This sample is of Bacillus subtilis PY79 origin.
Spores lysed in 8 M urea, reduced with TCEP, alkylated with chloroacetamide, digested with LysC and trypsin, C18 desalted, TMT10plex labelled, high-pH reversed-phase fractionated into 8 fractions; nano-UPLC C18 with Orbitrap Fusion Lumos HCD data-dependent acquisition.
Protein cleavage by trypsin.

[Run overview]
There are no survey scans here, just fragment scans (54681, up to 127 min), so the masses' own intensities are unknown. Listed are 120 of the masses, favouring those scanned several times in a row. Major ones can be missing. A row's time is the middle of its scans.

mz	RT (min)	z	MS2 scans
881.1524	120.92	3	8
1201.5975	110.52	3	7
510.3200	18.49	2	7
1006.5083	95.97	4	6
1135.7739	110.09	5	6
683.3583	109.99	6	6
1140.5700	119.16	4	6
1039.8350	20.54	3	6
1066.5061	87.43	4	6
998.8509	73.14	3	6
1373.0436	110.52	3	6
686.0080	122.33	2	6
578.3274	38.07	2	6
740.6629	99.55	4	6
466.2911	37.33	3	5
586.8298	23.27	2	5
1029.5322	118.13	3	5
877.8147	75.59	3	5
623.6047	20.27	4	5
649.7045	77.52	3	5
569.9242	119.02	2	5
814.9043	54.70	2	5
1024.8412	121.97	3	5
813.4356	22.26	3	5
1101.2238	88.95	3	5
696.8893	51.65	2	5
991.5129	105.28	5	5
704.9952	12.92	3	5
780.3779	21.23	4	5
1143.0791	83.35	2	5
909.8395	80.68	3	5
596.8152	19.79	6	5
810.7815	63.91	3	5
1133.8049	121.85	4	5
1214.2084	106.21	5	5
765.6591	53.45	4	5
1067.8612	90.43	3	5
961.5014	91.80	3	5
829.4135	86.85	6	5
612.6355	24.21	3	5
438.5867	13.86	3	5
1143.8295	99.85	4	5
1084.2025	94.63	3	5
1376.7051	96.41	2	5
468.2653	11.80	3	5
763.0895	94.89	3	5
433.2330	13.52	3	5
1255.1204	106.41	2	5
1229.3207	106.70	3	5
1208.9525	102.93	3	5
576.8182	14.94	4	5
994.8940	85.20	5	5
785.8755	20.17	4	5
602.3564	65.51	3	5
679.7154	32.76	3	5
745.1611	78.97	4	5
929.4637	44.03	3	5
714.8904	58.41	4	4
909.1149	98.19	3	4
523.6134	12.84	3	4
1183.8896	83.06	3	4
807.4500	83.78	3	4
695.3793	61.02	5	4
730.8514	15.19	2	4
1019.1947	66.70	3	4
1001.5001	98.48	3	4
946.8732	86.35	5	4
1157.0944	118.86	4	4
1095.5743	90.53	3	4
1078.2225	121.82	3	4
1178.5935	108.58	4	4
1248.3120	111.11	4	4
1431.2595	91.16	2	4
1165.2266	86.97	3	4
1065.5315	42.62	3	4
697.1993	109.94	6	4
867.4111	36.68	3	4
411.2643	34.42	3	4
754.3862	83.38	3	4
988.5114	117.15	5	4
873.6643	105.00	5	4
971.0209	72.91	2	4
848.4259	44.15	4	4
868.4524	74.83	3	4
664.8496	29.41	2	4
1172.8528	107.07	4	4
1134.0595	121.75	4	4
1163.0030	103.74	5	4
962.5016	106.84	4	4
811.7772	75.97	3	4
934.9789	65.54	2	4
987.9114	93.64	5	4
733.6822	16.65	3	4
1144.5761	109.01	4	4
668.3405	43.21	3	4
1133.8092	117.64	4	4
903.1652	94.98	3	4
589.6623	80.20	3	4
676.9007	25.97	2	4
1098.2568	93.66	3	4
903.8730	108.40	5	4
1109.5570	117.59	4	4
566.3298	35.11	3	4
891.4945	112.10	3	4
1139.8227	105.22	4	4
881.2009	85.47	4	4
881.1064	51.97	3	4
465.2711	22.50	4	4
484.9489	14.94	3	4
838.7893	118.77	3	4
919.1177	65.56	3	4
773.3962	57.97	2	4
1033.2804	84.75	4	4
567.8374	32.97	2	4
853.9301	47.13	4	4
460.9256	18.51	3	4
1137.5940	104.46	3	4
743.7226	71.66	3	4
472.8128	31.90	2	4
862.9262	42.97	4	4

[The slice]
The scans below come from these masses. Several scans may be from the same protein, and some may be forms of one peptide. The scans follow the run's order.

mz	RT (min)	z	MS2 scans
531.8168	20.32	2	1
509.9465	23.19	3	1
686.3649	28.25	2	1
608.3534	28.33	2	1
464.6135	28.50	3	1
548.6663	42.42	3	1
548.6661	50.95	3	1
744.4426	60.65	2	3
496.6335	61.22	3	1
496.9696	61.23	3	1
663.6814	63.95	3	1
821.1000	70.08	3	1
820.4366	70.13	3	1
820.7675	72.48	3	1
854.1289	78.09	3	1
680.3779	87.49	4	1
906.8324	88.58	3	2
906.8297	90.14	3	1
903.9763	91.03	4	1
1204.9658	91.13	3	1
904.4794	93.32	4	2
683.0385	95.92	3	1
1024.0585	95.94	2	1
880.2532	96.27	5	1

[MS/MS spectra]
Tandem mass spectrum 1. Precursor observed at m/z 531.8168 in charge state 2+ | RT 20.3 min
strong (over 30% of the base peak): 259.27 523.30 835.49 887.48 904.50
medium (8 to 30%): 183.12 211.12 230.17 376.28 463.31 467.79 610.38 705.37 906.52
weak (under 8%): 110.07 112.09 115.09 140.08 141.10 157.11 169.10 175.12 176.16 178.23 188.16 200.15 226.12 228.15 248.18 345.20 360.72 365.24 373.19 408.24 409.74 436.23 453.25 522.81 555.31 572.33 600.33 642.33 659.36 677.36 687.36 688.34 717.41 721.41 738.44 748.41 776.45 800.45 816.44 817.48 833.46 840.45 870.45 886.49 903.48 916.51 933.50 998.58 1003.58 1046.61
Call: RAPQFSK[TMT6plex] (prob. 0.99)
What each peak is:
376.28: y1
463.31: y2
610.38: y3
738.44: y4
835.49: y5
228.15: b2
453.25: b4
600.33: b5
687.36: b6
721.41: y4-NH3
360.72: y4-H2O 2+
817.48: y5-H2O
409.74: y5-NH3 2+
211.12: b2-NH3
436.23: b4-NH3
200.15: a2
572.33: a5
659.36: a6
522.81: precursor-H2O 2+
523.30: precursor-NH3 2+
373.19: internal PQF
112.09: imm R-NH3
230.17: whole tag

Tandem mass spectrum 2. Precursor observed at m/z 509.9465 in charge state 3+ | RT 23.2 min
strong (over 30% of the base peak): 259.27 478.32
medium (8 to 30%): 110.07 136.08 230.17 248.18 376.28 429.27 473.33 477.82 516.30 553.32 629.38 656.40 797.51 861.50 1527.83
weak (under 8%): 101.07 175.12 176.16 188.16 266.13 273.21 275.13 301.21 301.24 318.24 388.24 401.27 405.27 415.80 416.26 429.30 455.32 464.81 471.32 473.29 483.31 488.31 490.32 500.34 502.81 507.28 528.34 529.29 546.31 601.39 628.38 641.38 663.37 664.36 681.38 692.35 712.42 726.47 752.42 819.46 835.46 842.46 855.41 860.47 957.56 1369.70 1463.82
Call: [TMT6plex]-AQVQYYGTGRR (prob. 0.99)
What each peak is:
175.12: y1
388.24: y3
546.31: y5
301.21: b1
429.27: b2
528.34: b3
656.40: b4
819.46: b5
529.29: y5-NH3
692.35: y6-NH3
855.41: y7-NH3
273.21: a1
401.27: a2
500.34: a3
1527.83: precursor
101.07: imm Q
136.08: imm Y
230.17: whole tag

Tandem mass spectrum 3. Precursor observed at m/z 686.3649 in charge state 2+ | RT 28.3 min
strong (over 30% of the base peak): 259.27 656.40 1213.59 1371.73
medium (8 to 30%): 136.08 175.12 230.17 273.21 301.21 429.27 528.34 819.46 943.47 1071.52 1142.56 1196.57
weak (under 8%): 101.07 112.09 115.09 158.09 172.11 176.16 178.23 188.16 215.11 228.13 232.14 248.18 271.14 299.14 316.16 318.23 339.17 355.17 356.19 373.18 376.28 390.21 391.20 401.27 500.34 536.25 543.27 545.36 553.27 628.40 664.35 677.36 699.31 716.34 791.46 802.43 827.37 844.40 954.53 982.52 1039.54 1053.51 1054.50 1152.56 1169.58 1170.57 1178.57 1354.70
Relative to scan 2, this peptide measures about 156.10 Da lighter. The peaks in common include that scan's b1, b2, b3, b4, b5 and y1. Shifted by that mass: scan 2's y3 to 232.14 (y2 here), y5 to 390.21 (y4 here).
Call: [TMT6plex]-AQVQYYGTGR (prob. 0.99)
What each peak is:
175.12: y1
232.14: y2
390.21: y4
553.27: y5
716.34: y6
844.40: y7
943.47: y8
1071.52: y9
301.21: b1
429.27: b2
528.34: b3
656.40: b4
819.46: b5
982.52: b6
1039.54: b7
158.09: y1-NH3
215.11: y2-NH3
316.16: y3-NH3
373.18: y4-NH3
536.25: y5-NH3
699.31: y6-NH3
827.37: y7-NH3
1053.51: y9-H2O
1054.50: y9-NH3
802.43: b5-NH3
273.21: a1
401.27: a2
500.34: a3
628.40: a4
791.46: a5
954.53: a6
677.36: precursor-H2O 2+
1371.73: precursor
356.19: internal QVQ
391.20: internal VQY
101.07: imm Q
112.09: imm R-NH3
136.08: imm Y
230.17: whole tag

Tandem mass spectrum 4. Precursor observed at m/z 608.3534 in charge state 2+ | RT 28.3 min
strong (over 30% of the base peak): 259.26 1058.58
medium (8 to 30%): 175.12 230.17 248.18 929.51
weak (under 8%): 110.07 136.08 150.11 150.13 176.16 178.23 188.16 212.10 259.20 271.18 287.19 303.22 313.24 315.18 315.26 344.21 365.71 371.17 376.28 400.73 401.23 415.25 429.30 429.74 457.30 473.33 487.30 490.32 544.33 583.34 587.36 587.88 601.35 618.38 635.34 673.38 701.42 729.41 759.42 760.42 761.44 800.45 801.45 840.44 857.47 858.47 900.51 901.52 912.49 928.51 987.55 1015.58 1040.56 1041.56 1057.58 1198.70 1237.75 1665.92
Call: [TMT6plex]-GGLSGQAGAIR (prob. 0.99)
What each peak is:
175.12: y1
487.30: y5
759.42: y8
929.51: y10
287.19: b1
344.21: b2
457.30: b3
544.33: b4
601.35: b5
729.41: b6
800.45: b7
857.47: b8
928.51: b9
271.18: y2-NH3
912.49: y10-NH3
583.34: b5-H2O
840.44: b8-NH3
259.20: a1
429.30: a3
701.42: a6
900.51: a9
230.17: whole tag

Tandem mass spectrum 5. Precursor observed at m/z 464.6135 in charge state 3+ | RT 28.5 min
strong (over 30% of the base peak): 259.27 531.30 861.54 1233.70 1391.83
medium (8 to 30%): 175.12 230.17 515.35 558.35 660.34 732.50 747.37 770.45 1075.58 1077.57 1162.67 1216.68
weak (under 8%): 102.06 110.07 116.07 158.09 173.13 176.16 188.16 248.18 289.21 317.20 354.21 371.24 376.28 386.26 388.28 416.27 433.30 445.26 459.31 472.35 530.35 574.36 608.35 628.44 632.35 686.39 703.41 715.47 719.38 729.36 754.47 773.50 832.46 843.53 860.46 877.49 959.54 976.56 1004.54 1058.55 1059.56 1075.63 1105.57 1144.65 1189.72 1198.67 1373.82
Call: [TMT6plex]-SVDESLK[TMT6plex]R (prob. 0.99)
What each peak is:
175.12: y1
732.50: y4
861.54: y5
976.56: y6
1075.63: y7
317.20: b1
416.27: b2
531.30: b3
660.34: b4
747.37: b5
860.46: b6
158.09: y1-NH3
515.35: y2-NH3
628.44: y3-NH3
715.47: y4-NH3
843.53: y5-H2O
959.54: y6-NH3
729.36: b5-H2O
289.21: a1
388.28: a2
632.35: a4
719.38: a5
832.46: a6
1391.83: precursor
102.06: imm E
230.17: whole tag

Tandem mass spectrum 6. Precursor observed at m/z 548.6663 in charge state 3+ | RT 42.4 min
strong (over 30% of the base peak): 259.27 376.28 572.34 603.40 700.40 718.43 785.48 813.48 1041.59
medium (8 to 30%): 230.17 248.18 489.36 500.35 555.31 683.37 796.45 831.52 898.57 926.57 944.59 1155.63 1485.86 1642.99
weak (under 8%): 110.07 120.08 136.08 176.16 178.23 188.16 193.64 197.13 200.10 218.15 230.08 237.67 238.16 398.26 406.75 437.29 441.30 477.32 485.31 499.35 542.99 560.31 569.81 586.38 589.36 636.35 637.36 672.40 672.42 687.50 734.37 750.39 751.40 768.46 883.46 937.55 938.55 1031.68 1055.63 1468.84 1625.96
Call: [TMT6plex]-RADQLIDNIK[TMT6plex] (prob. 0.99)
What each peak is:
376.28: y1
489.36: y2
603.40: y3
718.43: y4
831.52: y5
193.64: b1 2+
572.34: b3
700.40: b4
813.48: b5
926.57: b6
1041.59: b7
1155.63: b8
586.38: y3-NH3
1055.63: y7-NH3
555.31: b3-NH3
683.37: b4-NH3
796.45: b5-NH3
569.81: b8-NH3 2+
672.40: a4
785.48: a5
898.57: a6
542.99: precursor-NH3 3+
230.08: internal DN
230.17: whole tag

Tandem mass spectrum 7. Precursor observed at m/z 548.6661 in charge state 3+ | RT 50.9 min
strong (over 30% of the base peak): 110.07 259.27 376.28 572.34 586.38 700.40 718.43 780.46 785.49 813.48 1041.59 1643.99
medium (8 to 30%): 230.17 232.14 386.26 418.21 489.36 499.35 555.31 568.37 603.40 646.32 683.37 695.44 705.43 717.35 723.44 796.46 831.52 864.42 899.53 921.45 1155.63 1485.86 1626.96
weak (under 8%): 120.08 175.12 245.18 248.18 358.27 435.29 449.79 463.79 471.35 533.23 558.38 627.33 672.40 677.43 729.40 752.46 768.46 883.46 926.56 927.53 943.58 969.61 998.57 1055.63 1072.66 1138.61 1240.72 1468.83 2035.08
Same precursor as scan 6, but 9 min later. Recurring here: that scan's b6, b7, b8, y1, y2, y3, y4 and y5.
Call: [TMT6plex]-RADQLIDNIK[TMT6plex] (prob. 0.99)
What each peak is:
376.28: y1
489.36: y2
245.18: y2 2+
603.40: y3
718.43: y4
831.52: y5
1072.66: y7
572.34: b3
700.40: b4
813.48: b5
926.56: b6
463.79: b6 2+
1041.59: b7
1155.63: b8
358.27: y1-H2O
471.35: y2-H2O
586.38: y3-NH3
1055.63: y7-NH3
1240.72: y9-H2O
555.31: b3-NH3
683.37: b4-NH3
796.46: b5-NH3
1138.61: b8-NH3
672.40: a4
785.49: a5
1643.99: precursor
230.17: whole tag
Probable co-eluting peptide: [TMT6plex]-GVLSHGFALDGEGR (3+, m/z 548.63): y1 175.12, y2 232.14, b2 386.26, y4 418.21, b3 499.35, y5 533.23, y6 646.32, y7 717.35, b5 723.44, b6 780.46, y8 864.42, y9 921.45, b7 927.53, b8 998.57

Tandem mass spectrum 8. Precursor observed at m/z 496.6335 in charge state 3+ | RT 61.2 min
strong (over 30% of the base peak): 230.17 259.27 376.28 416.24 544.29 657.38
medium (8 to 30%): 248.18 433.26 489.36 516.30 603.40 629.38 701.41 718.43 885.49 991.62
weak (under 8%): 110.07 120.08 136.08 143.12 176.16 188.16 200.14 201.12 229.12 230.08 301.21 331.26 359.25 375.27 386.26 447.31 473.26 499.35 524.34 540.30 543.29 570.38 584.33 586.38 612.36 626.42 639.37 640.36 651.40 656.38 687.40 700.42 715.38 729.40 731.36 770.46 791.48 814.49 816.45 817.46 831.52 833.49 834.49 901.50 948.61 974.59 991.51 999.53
Compared with scan 7, the neutral mass is about 156.10 Da lighter. Recurring here: that scan's y1, y2, y3, y4 and y5. Moved by the same mass: scan 7's b3 to 416.24 (b2 here), b4 to 544.29 (b3 here), b5 to 657.38 (b4 here), b6 to 770.46 (b5 here), b7 to 885.49 (b6 here).
Call: [TMT6plex]-ADQLIDNIK[TMT6plex] (prob. 0.99)
What each peak is:
376.28: y1
489.36: y2
603.40: y3
718.43: y4
831.52: y5
301.21: b1
416.24: b2
544.29: b3
657.38: b4
770.46: b5
885.49: b6
999.53: b7
359.25: y1-NH3
586.38: y3-NH3
700.42: y4-H2O
701.41: y4-NH3
814.49: y5-NH3
639.37: b4-H2O
640.36: b4-NH3
516.30: a3
629.38: a4
201.12: internal ID-CO
229.12: internal ID
230.08: internal DN
230.17: whole tag

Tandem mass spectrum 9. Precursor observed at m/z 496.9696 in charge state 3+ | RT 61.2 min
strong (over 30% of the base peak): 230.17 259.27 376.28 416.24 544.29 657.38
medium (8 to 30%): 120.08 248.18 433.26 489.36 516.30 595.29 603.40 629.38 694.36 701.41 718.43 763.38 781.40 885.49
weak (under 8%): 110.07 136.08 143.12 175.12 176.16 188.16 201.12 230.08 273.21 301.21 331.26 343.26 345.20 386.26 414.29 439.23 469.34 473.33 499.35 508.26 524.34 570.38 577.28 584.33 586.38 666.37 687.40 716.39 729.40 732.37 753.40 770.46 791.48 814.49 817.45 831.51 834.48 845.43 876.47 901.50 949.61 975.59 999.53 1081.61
Call: [TMT6plex]-ADQLIDNIK[TMT6plex] at M+1 (prob. 0.99)
What each peak is:
376.28: y1
489.36: y2
603.40: y3
718.43: y4
831.51: y5
301.21: b1
416.24: b2
544.29: b3
657.38: b4
770.46: b5
885.49: b6
999.53: b7
586.38: y3-NH3
701.41: y4-NH3
814.49: y5-NH3
273.21: a1
516.30: a3
629.38: a4
230.08: internal DN
230.17: whole tag

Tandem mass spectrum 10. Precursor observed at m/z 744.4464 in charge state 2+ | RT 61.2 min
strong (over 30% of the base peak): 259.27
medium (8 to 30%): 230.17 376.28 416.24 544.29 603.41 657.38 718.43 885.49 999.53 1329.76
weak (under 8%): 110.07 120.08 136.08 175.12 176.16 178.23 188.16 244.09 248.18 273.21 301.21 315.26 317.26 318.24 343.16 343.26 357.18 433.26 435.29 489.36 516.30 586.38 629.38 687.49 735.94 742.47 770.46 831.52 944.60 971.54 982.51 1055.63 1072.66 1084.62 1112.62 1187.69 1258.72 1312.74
The same neutral mass as scan 8, at another charge and at about the same time. Shared peaks include that scan's b5, b6, b7, y1, y2, y3, y4 and y5.
Call: [TMT6plex]-ADQLIDNIK[TMT6plex] (prob. 0.99)
What each peak is:
376.28: y1
489.36: y2
603.41: y3
718.43: y4
831.52: y5
944.60: y6
1072.66: y7
1187.69: y8
301.21: b1
416.24: b2
544.29: b3
657.38: b4
770.46: b5
885.49: b6
999.53: b7
1112.62: b8
586.38: y3-NH3
1055.63: y7-NH3
982.51: b7-NH3
273.21: a1
516.30: a3
629.38: a4
742.47: a5
971.54: a7
1084.62: a8
735.94: precursor-NH3 2+
244.09: internal DQ
343.16: internal IDN
357.18: internal DQL
230.17: whole tag

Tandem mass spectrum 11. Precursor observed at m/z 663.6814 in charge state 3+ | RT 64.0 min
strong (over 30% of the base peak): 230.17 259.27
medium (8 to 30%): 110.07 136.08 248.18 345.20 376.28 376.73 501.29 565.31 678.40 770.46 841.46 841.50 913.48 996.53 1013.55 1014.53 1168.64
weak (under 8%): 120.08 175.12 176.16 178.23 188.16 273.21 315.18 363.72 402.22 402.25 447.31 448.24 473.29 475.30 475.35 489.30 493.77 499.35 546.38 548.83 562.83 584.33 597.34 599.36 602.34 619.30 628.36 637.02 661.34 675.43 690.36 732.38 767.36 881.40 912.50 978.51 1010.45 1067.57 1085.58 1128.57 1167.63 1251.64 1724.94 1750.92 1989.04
Call: [TMT6plex]-NGVTM[Oxidation]LDTAYIYGIGR (prob. 0.99)
What each peak is:
175.12: y1
402.25: y4
565.31: y5
678.40: y6
841.46: y7
912.50: y8
1013.55: y9
1128.57: y10
448.24: y8-NH3 2+
584.33: b4-NH3
1750.92: b15-CH4SO
1989.04: precursor
136.08: imm Y
230.17: whole tag

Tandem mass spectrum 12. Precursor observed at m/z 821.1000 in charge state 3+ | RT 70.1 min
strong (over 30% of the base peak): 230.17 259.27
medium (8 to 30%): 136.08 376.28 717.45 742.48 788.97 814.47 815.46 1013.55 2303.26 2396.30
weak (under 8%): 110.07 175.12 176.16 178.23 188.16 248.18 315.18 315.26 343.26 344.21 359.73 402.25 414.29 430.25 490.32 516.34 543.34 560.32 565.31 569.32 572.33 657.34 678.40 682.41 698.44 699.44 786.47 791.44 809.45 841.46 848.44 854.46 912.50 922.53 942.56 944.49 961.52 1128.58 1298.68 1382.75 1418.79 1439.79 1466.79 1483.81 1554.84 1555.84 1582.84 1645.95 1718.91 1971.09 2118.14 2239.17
Call: [TMT6plex]-EAIRN[Deamidated]GVTM[Oxidation]LDTAYIYGIGR at M+2 (prob. 0.90)
What each peak is:
175.12: y1
402.25: y4
565.31: y5
678.40: y6
841.46: y7
912.50: y8
1013.55: y9
1128.58: y10
430.25: b2
543.34: b3
699.44: b4
814.47: b5
682.41: b4-NH3
854.46: b6-NH3
1483.81: b12-CH4SO
1554.84: b13-CH4SO
786.47: a5
136.08: imm Y
230.17: whole tag
1555.84: b13-CH4SO iso1

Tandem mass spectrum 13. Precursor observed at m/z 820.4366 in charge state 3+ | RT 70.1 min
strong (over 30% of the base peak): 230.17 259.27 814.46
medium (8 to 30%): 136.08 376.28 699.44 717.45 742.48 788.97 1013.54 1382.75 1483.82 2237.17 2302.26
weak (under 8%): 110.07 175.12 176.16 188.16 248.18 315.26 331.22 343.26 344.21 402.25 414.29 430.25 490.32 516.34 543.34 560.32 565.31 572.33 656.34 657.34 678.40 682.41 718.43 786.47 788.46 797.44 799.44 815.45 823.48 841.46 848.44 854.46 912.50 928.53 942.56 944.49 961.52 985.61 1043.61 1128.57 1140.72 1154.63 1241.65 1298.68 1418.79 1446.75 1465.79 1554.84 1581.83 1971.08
Relative to scan 11, the neutral mass is about 470.27 Da heavier. The peaks in common include scan 11's y1, y4, y5, y6, y7, y8, y9 and y10.
Call: [TMT6plex]-EAIRN[Deamidated]GVTM[Oxidation]LDTAYIYGIGR (prob. 0.99)
What each peak is:
175.12: y1
402.25: y4
565.31: y5
678.40: y6
841.46: y7
912.50: y8
1013.54: y9
1128.57: y10
1241.65: y11
430.25: b2
543.34: b3
699.44: b4
814.46: b5
1446.75: b11
1581.83: y15-CH4SO
682.41: b4-NH3
797.44: b5-NH3
854.46: b6-NH3
1154.63: b9-CH4SO
1382.75: b11-CH4SO
1554.84: b13-CH4SO
331.22: a1
786.47: a5
136.08: imm Y
230.17: whole tag

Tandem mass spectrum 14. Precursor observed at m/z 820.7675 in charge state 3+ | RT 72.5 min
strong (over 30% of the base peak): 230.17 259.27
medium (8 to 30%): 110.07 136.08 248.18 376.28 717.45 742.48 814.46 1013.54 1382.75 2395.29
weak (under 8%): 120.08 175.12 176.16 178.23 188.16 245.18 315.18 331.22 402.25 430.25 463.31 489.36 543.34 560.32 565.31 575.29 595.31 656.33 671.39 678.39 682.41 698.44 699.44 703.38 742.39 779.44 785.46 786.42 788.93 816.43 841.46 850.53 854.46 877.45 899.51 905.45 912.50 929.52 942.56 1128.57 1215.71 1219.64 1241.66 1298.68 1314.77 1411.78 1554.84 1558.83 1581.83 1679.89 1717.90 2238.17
Call: [TMT6plex]-EAIRN[Deamidated]GVTM[Oxidation]LDTAYIYGIGR at M+1 (prob. 0.90)
What each peak is:
175.12: y1
402.25: y4
565.31: y5
678.39: y6
841.46: y7
912.50: y8
1013.54: y9
1128.57: y10
1241.66: y11
430.25: b2
543.34: b3
699.44: b4
814.46: b5
1581.83: y15-CH4SO
682.41: b4-NH3
854.46: b6-NH3
1382.75: b11-CH4SO
1554.84: b13-CH4SO
1717.90: b14-CH4SO
331.22: a1
136.08: imm Y
230.17: whole tag

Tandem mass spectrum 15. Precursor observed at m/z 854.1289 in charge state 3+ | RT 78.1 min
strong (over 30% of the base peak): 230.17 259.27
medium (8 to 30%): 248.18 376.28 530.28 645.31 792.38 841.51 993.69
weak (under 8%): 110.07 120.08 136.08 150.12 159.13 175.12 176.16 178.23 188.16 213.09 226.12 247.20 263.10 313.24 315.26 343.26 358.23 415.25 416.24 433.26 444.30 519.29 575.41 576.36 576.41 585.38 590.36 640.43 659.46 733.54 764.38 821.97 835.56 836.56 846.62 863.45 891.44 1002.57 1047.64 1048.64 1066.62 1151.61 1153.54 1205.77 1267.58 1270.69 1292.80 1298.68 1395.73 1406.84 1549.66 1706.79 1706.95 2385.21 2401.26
Call: [TMT6plex]-QGN[Deamidated]DFVFDNSPDFLK[TMT6plex]K[TMT6plex] at M+1 (prob. 0.90)
What each peak is:
376.28: y1
733.54: y2
846.62: y3
993.69: y4
1205.77: y6
1292.80: y7
1406.84: y8
358.23: b1
415.25: b2
530.28: b3
645.31: b4
792.38: b5
891.44: b6
1153.54: b8
1267.58: b9
1549.66: b12-NH3
764.38: a5
863.45: a6
120.08: imm F
230.17: whole tag

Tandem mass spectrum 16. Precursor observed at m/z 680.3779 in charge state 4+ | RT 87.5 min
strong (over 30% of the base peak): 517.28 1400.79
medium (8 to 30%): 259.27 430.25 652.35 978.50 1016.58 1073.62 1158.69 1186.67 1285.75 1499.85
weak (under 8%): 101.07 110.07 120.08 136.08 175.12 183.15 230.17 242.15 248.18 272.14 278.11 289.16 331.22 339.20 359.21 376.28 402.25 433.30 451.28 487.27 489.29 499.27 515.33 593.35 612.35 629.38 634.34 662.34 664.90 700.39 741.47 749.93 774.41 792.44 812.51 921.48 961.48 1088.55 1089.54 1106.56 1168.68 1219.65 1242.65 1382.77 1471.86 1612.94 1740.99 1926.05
Call: [TMT6plex]-EANK[TMT6plex]DGLVDVLQGEYNLLNR (prob. 0.99)
What each peak is:
175.12: y1
289.16: y2
402.25: y3
515.33: y4
629.38: y5
792.44: y6
921.48: y7
978.50: y8
1106.56: y9
1219.65: y10
359.21: b1
430.25: b2
451.28: b4 2+
1016.58: b5
1285.75: b8
1400.79: b9
1499.85: b10
1612.94: b11
1740.99: b12
272.14: y2-NH3
612.35: y5-NH3
961.48: y8-NH3
1088.55: y9-H2O
1089.54: y9-NH3
1168.68: b7-H2O
1382.77: b9-H2O
331.22: a1
1471.86: a10
242.15: internal LQ
278.11: internal YN
101.07: imm Q
136.08: imm Y
230.17: whole tag

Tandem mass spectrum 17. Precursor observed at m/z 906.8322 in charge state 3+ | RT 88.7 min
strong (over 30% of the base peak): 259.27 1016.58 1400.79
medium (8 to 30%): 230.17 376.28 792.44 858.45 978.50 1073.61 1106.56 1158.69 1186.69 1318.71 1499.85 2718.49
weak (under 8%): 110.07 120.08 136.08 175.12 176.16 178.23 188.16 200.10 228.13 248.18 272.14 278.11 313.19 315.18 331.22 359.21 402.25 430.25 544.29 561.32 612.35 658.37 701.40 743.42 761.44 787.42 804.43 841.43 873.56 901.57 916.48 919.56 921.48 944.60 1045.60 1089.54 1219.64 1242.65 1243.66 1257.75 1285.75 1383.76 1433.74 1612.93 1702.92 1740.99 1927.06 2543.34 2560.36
The same neutral mass as scan 16, in a different charge state. The peaks in common include scan 16's b12, y1, y3, y6, y7, y8, y9 and y10.
Call: [TMT6plex]-EANK[TMT6plex]DGLVDVLQGEYNLLNR (prob. 0.99)
What each peak is:
175.12: y1
402.25: y3
792.44: y6
921.48: y7
978.50: y8
1106.56: y9
1219.64: y10
1318.71: y11
1433.74: y12
1702.92: y15
359.21: b1
430.25: b2
544.29: b3
1016.58: b5
1073.61: b6
1186.69: b7
1285.75: b8
1400.79: b9
1499.85: b10
1612.93: b11
1740.99: b12
1927.06: b14
272.14: y2-NH3
612.35: y5-NH3
1089.54: y9-NH3
1383.76: b9-NH3
331.22: a1
1158.69: a7
2718.49: precursor
228.13: internal NL
278.11: internal YN
658.37: internal ANK[TMT6plex]D
136.08: imm Y
230.17: whole tag

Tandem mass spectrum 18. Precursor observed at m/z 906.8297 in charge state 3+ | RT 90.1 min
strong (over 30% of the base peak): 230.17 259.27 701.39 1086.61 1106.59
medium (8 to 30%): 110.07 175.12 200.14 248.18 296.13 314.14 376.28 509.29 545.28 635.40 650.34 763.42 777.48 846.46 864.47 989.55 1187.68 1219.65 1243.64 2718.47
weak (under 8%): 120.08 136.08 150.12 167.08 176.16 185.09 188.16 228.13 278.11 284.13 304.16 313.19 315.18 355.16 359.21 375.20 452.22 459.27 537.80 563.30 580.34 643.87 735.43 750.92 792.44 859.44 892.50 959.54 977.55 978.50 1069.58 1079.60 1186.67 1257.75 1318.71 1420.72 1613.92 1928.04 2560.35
Same precursor as scan 17. Recurring here: that scan's b1, y1, y6, y8, y10 and y11.
Call: [TMT6plex]-EANK[TMT6plex]DGLVDVLQGEYNLLNR (prob. 0.90)
What each peak is:
175.12: y1
792.44: y6
978.50: y8
1219.65: y10
1318.71: y11
359.21: b1
1079.60: y17-NH3 2+
2718.47: precursor
136.08: imm Y
230.17: whole tag
Probable co-eluting peptide: [TMT6plex]-FGESLTIEPSEIVPPDAAPILHR (3+, m/z 906.49): b3 563.30, y5 635.40, b4 650.34, b5 763.42, y7 777.48, b6 864.47, y8 892.50, b7 977.55, y9 989.55, y10 1086.61, b8 1106.59

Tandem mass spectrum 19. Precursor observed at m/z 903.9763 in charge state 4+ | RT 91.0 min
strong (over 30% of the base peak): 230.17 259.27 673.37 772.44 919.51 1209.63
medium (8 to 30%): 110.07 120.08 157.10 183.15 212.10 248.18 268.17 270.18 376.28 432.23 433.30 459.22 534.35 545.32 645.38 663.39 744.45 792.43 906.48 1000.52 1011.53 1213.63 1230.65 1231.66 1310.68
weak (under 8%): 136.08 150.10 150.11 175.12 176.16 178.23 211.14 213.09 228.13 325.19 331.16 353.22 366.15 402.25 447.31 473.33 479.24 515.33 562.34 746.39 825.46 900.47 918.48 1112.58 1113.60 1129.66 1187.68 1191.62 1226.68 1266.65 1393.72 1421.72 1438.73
Call: [TMT6plex]-SDLQVFPIGLGTNAVGGHNLYPNLNEETGK[TMT6plex] (prob. 0.90)
What each peak is:
376.28: y1
433.30: y2
534.35: y3
663.39: y4
792.43: y5
906.48: y6
1230.65: y9
1393.72: y10
432.23: b2
545.32: b3
673.37: b4
772.44: b5
919.51: b6
1129.66: b8
645.38: y4-H2O
1213.63: y9-NH3
1231.66: b22-H2O 2+
744.45: a5
157.10: internal VG
183.15: internal PI-CO
211.14: internal PI
212.10: internal PN
228.13: internal QV
268.17: internal PIG
325.19: internal PNL
366.15: internal GGHN
110.07: imm H
120.08: imm F
136.08: imm Y
230.17: whole tag

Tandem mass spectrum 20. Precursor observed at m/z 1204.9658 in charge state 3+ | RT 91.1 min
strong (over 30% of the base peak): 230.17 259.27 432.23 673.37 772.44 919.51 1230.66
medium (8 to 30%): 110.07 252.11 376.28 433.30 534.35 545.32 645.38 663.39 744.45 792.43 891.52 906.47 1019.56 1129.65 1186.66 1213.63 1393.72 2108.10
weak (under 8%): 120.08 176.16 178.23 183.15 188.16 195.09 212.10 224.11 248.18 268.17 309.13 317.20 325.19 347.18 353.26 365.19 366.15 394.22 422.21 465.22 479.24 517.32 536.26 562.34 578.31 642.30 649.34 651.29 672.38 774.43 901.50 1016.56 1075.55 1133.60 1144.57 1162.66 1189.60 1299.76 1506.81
The same neutral mass as scan 19, in a different charge state and at about the same time. The peaks in common include scan 19's y1, y2, y3, y4, y5, y6, y9 and y10.
Call: [TMT6plex]-SDLQVFPIGLGTNAVGGHNLYPNLNEETGK[TMT6plex] (prob. 0.90)
What each peak is:
376.28: y1
433.30: y2
534.35: y3
663.39: y4
792.43: y5
906.47: y6
1019.56: y7
1133.60: y8
1230.66: y9
1393.72: y10
1506.81: y11
317.20: b1
432.23: b2
545.32: b3
673.37: b4
772.44: b5
919.51: b6
1016.56: b7
1129.65: b8
1186.66: b9
1299.76: b10
645.38: y4-H2O
774.43: y5-H2O
1213.63: y9-NH3
901.50: b6-H2O
517.32: a3
744.45: a5
891.52: a6
195.09: internal GH
212.10: internal PN
224.11: internal HN-CO
252.11: internal HN
268.17: internal PIG
309.13: internal GHN
325.19: internal PNL
365.19: internal HNL
366.15: internal GGHN
422.21: internal GHNL
110.07: imm H
120.08: imm F
230.17: whole tag

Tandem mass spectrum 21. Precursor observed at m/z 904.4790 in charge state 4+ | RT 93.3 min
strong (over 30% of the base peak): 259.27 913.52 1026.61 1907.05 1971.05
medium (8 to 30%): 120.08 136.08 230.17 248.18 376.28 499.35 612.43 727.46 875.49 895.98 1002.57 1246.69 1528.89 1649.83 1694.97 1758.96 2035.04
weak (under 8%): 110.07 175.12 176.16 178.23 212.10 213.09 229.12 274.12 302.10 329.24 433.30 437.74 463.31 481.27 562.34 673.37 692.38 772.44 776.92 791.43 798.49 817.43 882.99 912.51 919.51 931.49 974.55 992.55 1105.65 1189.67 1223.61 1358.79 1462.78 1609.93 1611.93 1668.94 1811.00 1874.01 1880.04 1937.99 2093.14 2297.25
Call: [TMT6plex]-SDLQVFPIGLGTN[Deamidated]AVGGHNLYPNLNEETGK[TMT6plex] at M+1 (prob. 0.15); [TMT6plex]-SDLQVFPIGLGTNAVGGHN[Deamidated]LYPNLNEETGK[TMT6plex] at M+1 (prob. 0.15); [TMT6plex]-SDLQVFPIGLGTNAVGGHNLYPN[Deamidated]LNEETGK[TMT6plex] at M+1 (prob. 0.15); [TMT6plex]-SDLQVFPIGLGTNAVGGHNLYPNLN[Deamidated]EETGK[TMT6plex] at M+1 (prob. 0.05); none of these (prob. 0.50)
What each peak is, assuming the first:
376.28: y1
433.30: y2
673.37: b4
772.44: b5
919.51: b6
110.07: imm H
120.08: imm F
136.08: imm Y
230.17: whole tag

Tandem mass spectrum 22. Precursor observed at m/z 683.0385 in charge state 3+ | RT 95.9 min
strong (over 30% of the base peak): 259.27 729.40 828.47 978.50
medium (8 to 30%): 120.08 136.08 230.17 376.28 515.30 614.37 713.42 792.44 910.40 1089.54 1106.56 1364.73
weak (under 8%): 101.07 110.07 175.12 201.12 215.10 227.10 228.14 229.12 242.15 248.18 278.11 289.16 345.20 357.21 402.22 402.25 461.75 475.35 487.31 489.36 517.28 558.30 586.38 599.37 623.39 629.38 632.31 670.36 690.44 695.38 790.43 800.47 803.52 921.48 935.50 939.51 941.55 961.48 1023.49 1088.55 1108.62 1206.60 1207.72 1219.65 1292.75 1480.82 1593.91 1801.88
Compared with scan 18, the neutral mass is about 671.37 Da lighter. Recurring here: that scan's y1, y6, y8 and y10.
Call: [TMT6plex]-DGLVDVLQGEYNLLNR (prob. 0.99)
What each peak is:
175.12: y1
289.16: y2
402.25: y3
629.38: y5
792.44: y6
921.48: y7
978.50: y8
1106.56: y9
1219.65: y10
345.20: b1
402.22: b2
515.30: b3
614.37: b4
729.40: b5
828.47: b6
941.55: b7
961.48: y8-NH3
1088.55: y9-H2O
1089.54: y9-NH3
1108.62: b9-H2O
487.31: a3
586.38: a4
800.47: a6
215.10: internal VD
228.14: internal NL
242.15: internal LQ
278.11: internal YN
101.07: imm Q
136.08: imm Y
230.17: whole tag

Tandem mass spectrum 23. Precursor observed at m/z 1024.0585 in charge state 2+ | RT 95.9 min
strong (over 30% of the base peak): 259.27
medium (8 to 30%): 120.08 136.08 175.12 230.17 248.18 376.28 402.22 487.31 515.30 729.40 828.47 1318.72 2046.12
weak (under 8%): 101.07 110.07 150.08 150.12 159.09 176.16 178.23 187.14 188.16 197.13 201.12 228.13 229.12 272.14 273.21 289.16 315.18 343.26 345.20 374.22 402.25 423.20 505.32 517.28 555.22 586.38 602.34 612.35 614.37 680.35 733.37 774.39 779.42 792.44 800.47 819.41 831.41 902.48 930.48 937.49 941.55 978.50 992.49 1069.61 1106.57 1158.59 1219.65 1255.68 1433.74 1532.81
The same neutral mass as scan 22, in a different charge state and at about the same time. Shared peaks include that scan's b7, y1, y2, y3, y6, y8, y9 and y10.
Call: [TMT6plex]-DGLVDVLQGEYNLLNR (prob. 0.99)
What each peak is:
175.12: y1
289.16: y2
402.25: y3
792.44: y6
978.50: y8
1106.57: y9
1219.65: y10
1318.72: y11
1433.74: y12
345.20: b1
402.22: b2
515.30: b3
614.37: b4
729.40: b5
828.47: b6
941.55: b7
1069.61: b8
1255.68: b10
272.14: y2-NH3
612.35: y5-NH3
374.22: a2
487.31: a3
586.38: a4
800.47: a6
101.07: imm Q
136.08: imm Y
230.17: whole tag

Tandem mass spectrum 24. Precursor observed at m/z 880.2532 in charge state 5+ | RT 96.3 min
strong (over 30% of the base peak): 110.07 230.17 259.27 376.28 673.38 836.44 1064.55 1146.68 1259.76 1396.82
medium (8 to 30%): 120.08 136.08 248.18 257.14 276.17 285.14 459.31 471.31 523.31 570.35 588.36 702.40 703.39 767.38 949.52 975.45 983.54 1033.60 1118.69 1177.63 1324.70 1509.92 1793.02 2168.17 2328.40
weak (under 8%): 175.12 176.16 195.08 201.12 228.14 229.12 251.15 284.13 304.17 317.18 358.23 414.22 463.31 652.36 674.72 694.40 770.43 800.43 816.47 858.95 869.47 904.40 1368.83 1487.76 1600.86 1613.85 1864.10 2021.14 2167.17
Call: [TMT6plex]-LNTDYIDLFYIHFPDEHTPK[TMT6plex]DEAVNALN[Deamidated]EM[Oxidation]K[TMT6plex] (prob. 0.90)
What each peak is:
376.28: y1
523.31: y2
652.36: y3
767.38: y4
673.38: b4
836.44: b5
949.52: b6
1064.55: b7
1177.63: b8
1324.70: b9
1487.76: b10
1600.86: b11
459.31: y2-CH4SO
588.36: y3-CH4SO
703.39: y4-CH4SO
816.47: y5-CH4SO
414.22: internal YIH
570.35: internal PK[TMT6plex]D
770.43: internal PK[TMT6plex]DEA
110.07: imm H
120.08: imm F
136.08: imm Y
230.17: whole tag

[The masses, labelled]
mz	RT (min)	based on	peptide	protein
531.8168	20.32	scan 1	RAPQFSK[TMT6plex]	rpsI
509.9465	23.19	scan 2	[TMT6plex]-AQVQYYGTGRR	rpsI
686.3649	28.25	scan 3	[TMT6plex]-AQVQYYGTGR	rpsI
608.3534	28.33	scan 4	[TMT6plex]-GGLSGQAGAIR	rpsI
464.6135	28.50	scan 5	[TMT6plex]-SVDESLK[TMT6plex]R	iolS
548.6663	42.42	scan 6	[TMT6plex]-RADQLIDNIK[TMT6plex]	iolS
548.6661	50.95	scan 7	[TMT6plex]-RADQLIDNIK[TMT6plex]	iolS
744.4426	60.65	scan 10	[TMT6plex]-ADQLIDNIK[TMT6plex]	iolS
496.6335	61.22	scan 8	[TMT6plex]-ADQLIDNIK[TMT6plex]	iolS
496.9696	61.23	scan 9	[TMT6plex]-ADQLIDNIK[TMT6plex] at M+1	iolS
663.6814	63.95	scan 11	[TMT6plex]-NGVTM[Oxidation]LDTAYIYGIGR	iolS
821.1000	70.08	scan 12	[TMT6plex]-EAIRN[Deamidated]GVTM[Oxidation]LDTAYIYGIGR at M+2	iolS
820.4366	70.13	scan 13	[TMT6plex]-EAIRN[Deamidated]GVTM[Oxidation]LDTAYIYGIGR	iolS
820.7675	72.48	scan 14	[TMT6plex]-EAIRN[Deamidated]GVTM[Oxidation]LDTAYIYGIGR at M+1	iolS
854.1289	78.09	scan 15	[TMT6plex]-QGN[Deamidated]DFVFDNSPDFLK[TMT6plex]K[TMT6plex] at M+1	iolS
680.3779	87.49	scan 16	[TMT6plex]-EANK[TMT6plex]DGLVDVLQGEYNLLNR	iolS
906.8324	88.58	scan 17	[TMT6plex]-EANK[TMT6plex]DGLVDVLQGEYNLLNR	iolS
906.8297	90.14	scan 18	[TMT6plex]-EANK[TMT6plex]DGLVDVLQGEYNLLNR	iolS
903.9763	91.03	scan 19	[TMT6plex]-SDLQVFPIGLGTNAVGGHNLYPNLNEETGK[TMT6plex]	iolS
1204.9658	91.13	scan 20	[TMT6plex]-SDLQVFPIGLGTNAVGGHNLYPNLNEETGK[TMT6plex]	iolS
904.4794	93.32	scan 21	[TMT6plex]-SDLQVFPIGLGTN[Deamidated]AVGGHNLYPNLNEETGK[TMT6plex] at M+1 (only a guess)	iolS, if the peptide is right
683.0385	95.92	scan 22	[TMT6plex]-DGLVDVLQGEYNLLNR	iolS
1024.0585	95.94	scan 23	[TMT6plex]-DGLVDVLQGEYNLLNR	iolS
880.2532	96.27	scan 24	[TMT6plex]-LNTDYIDLFYIHFPDEHTPK[TMT6plex]DEAVNALN[Deamidated]EM[Oxidation]K[TMT6plex]	iolS

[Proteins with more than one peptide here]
- Scans 1, 2, 3 and 4: 4 peptides of Small ribosomal subunit protein uS9 (rpsI, P21470). These scans cover residues 2-12, 70-80 and 123-129 of its 130 residues.
- Scans 5, 6, 7, 8, 9, 10, 11, 12, 13, 14, 15, 16, 17, 18, 19, 20, 22, 23 and 24: 10 peptides of Aldo-keto reductase IolS (iolS, P46336). These scans cover residues 9-38, 43-62, 90-144, 164-183 and 282-291 of its 310 residues. Scan 21 may belong here too.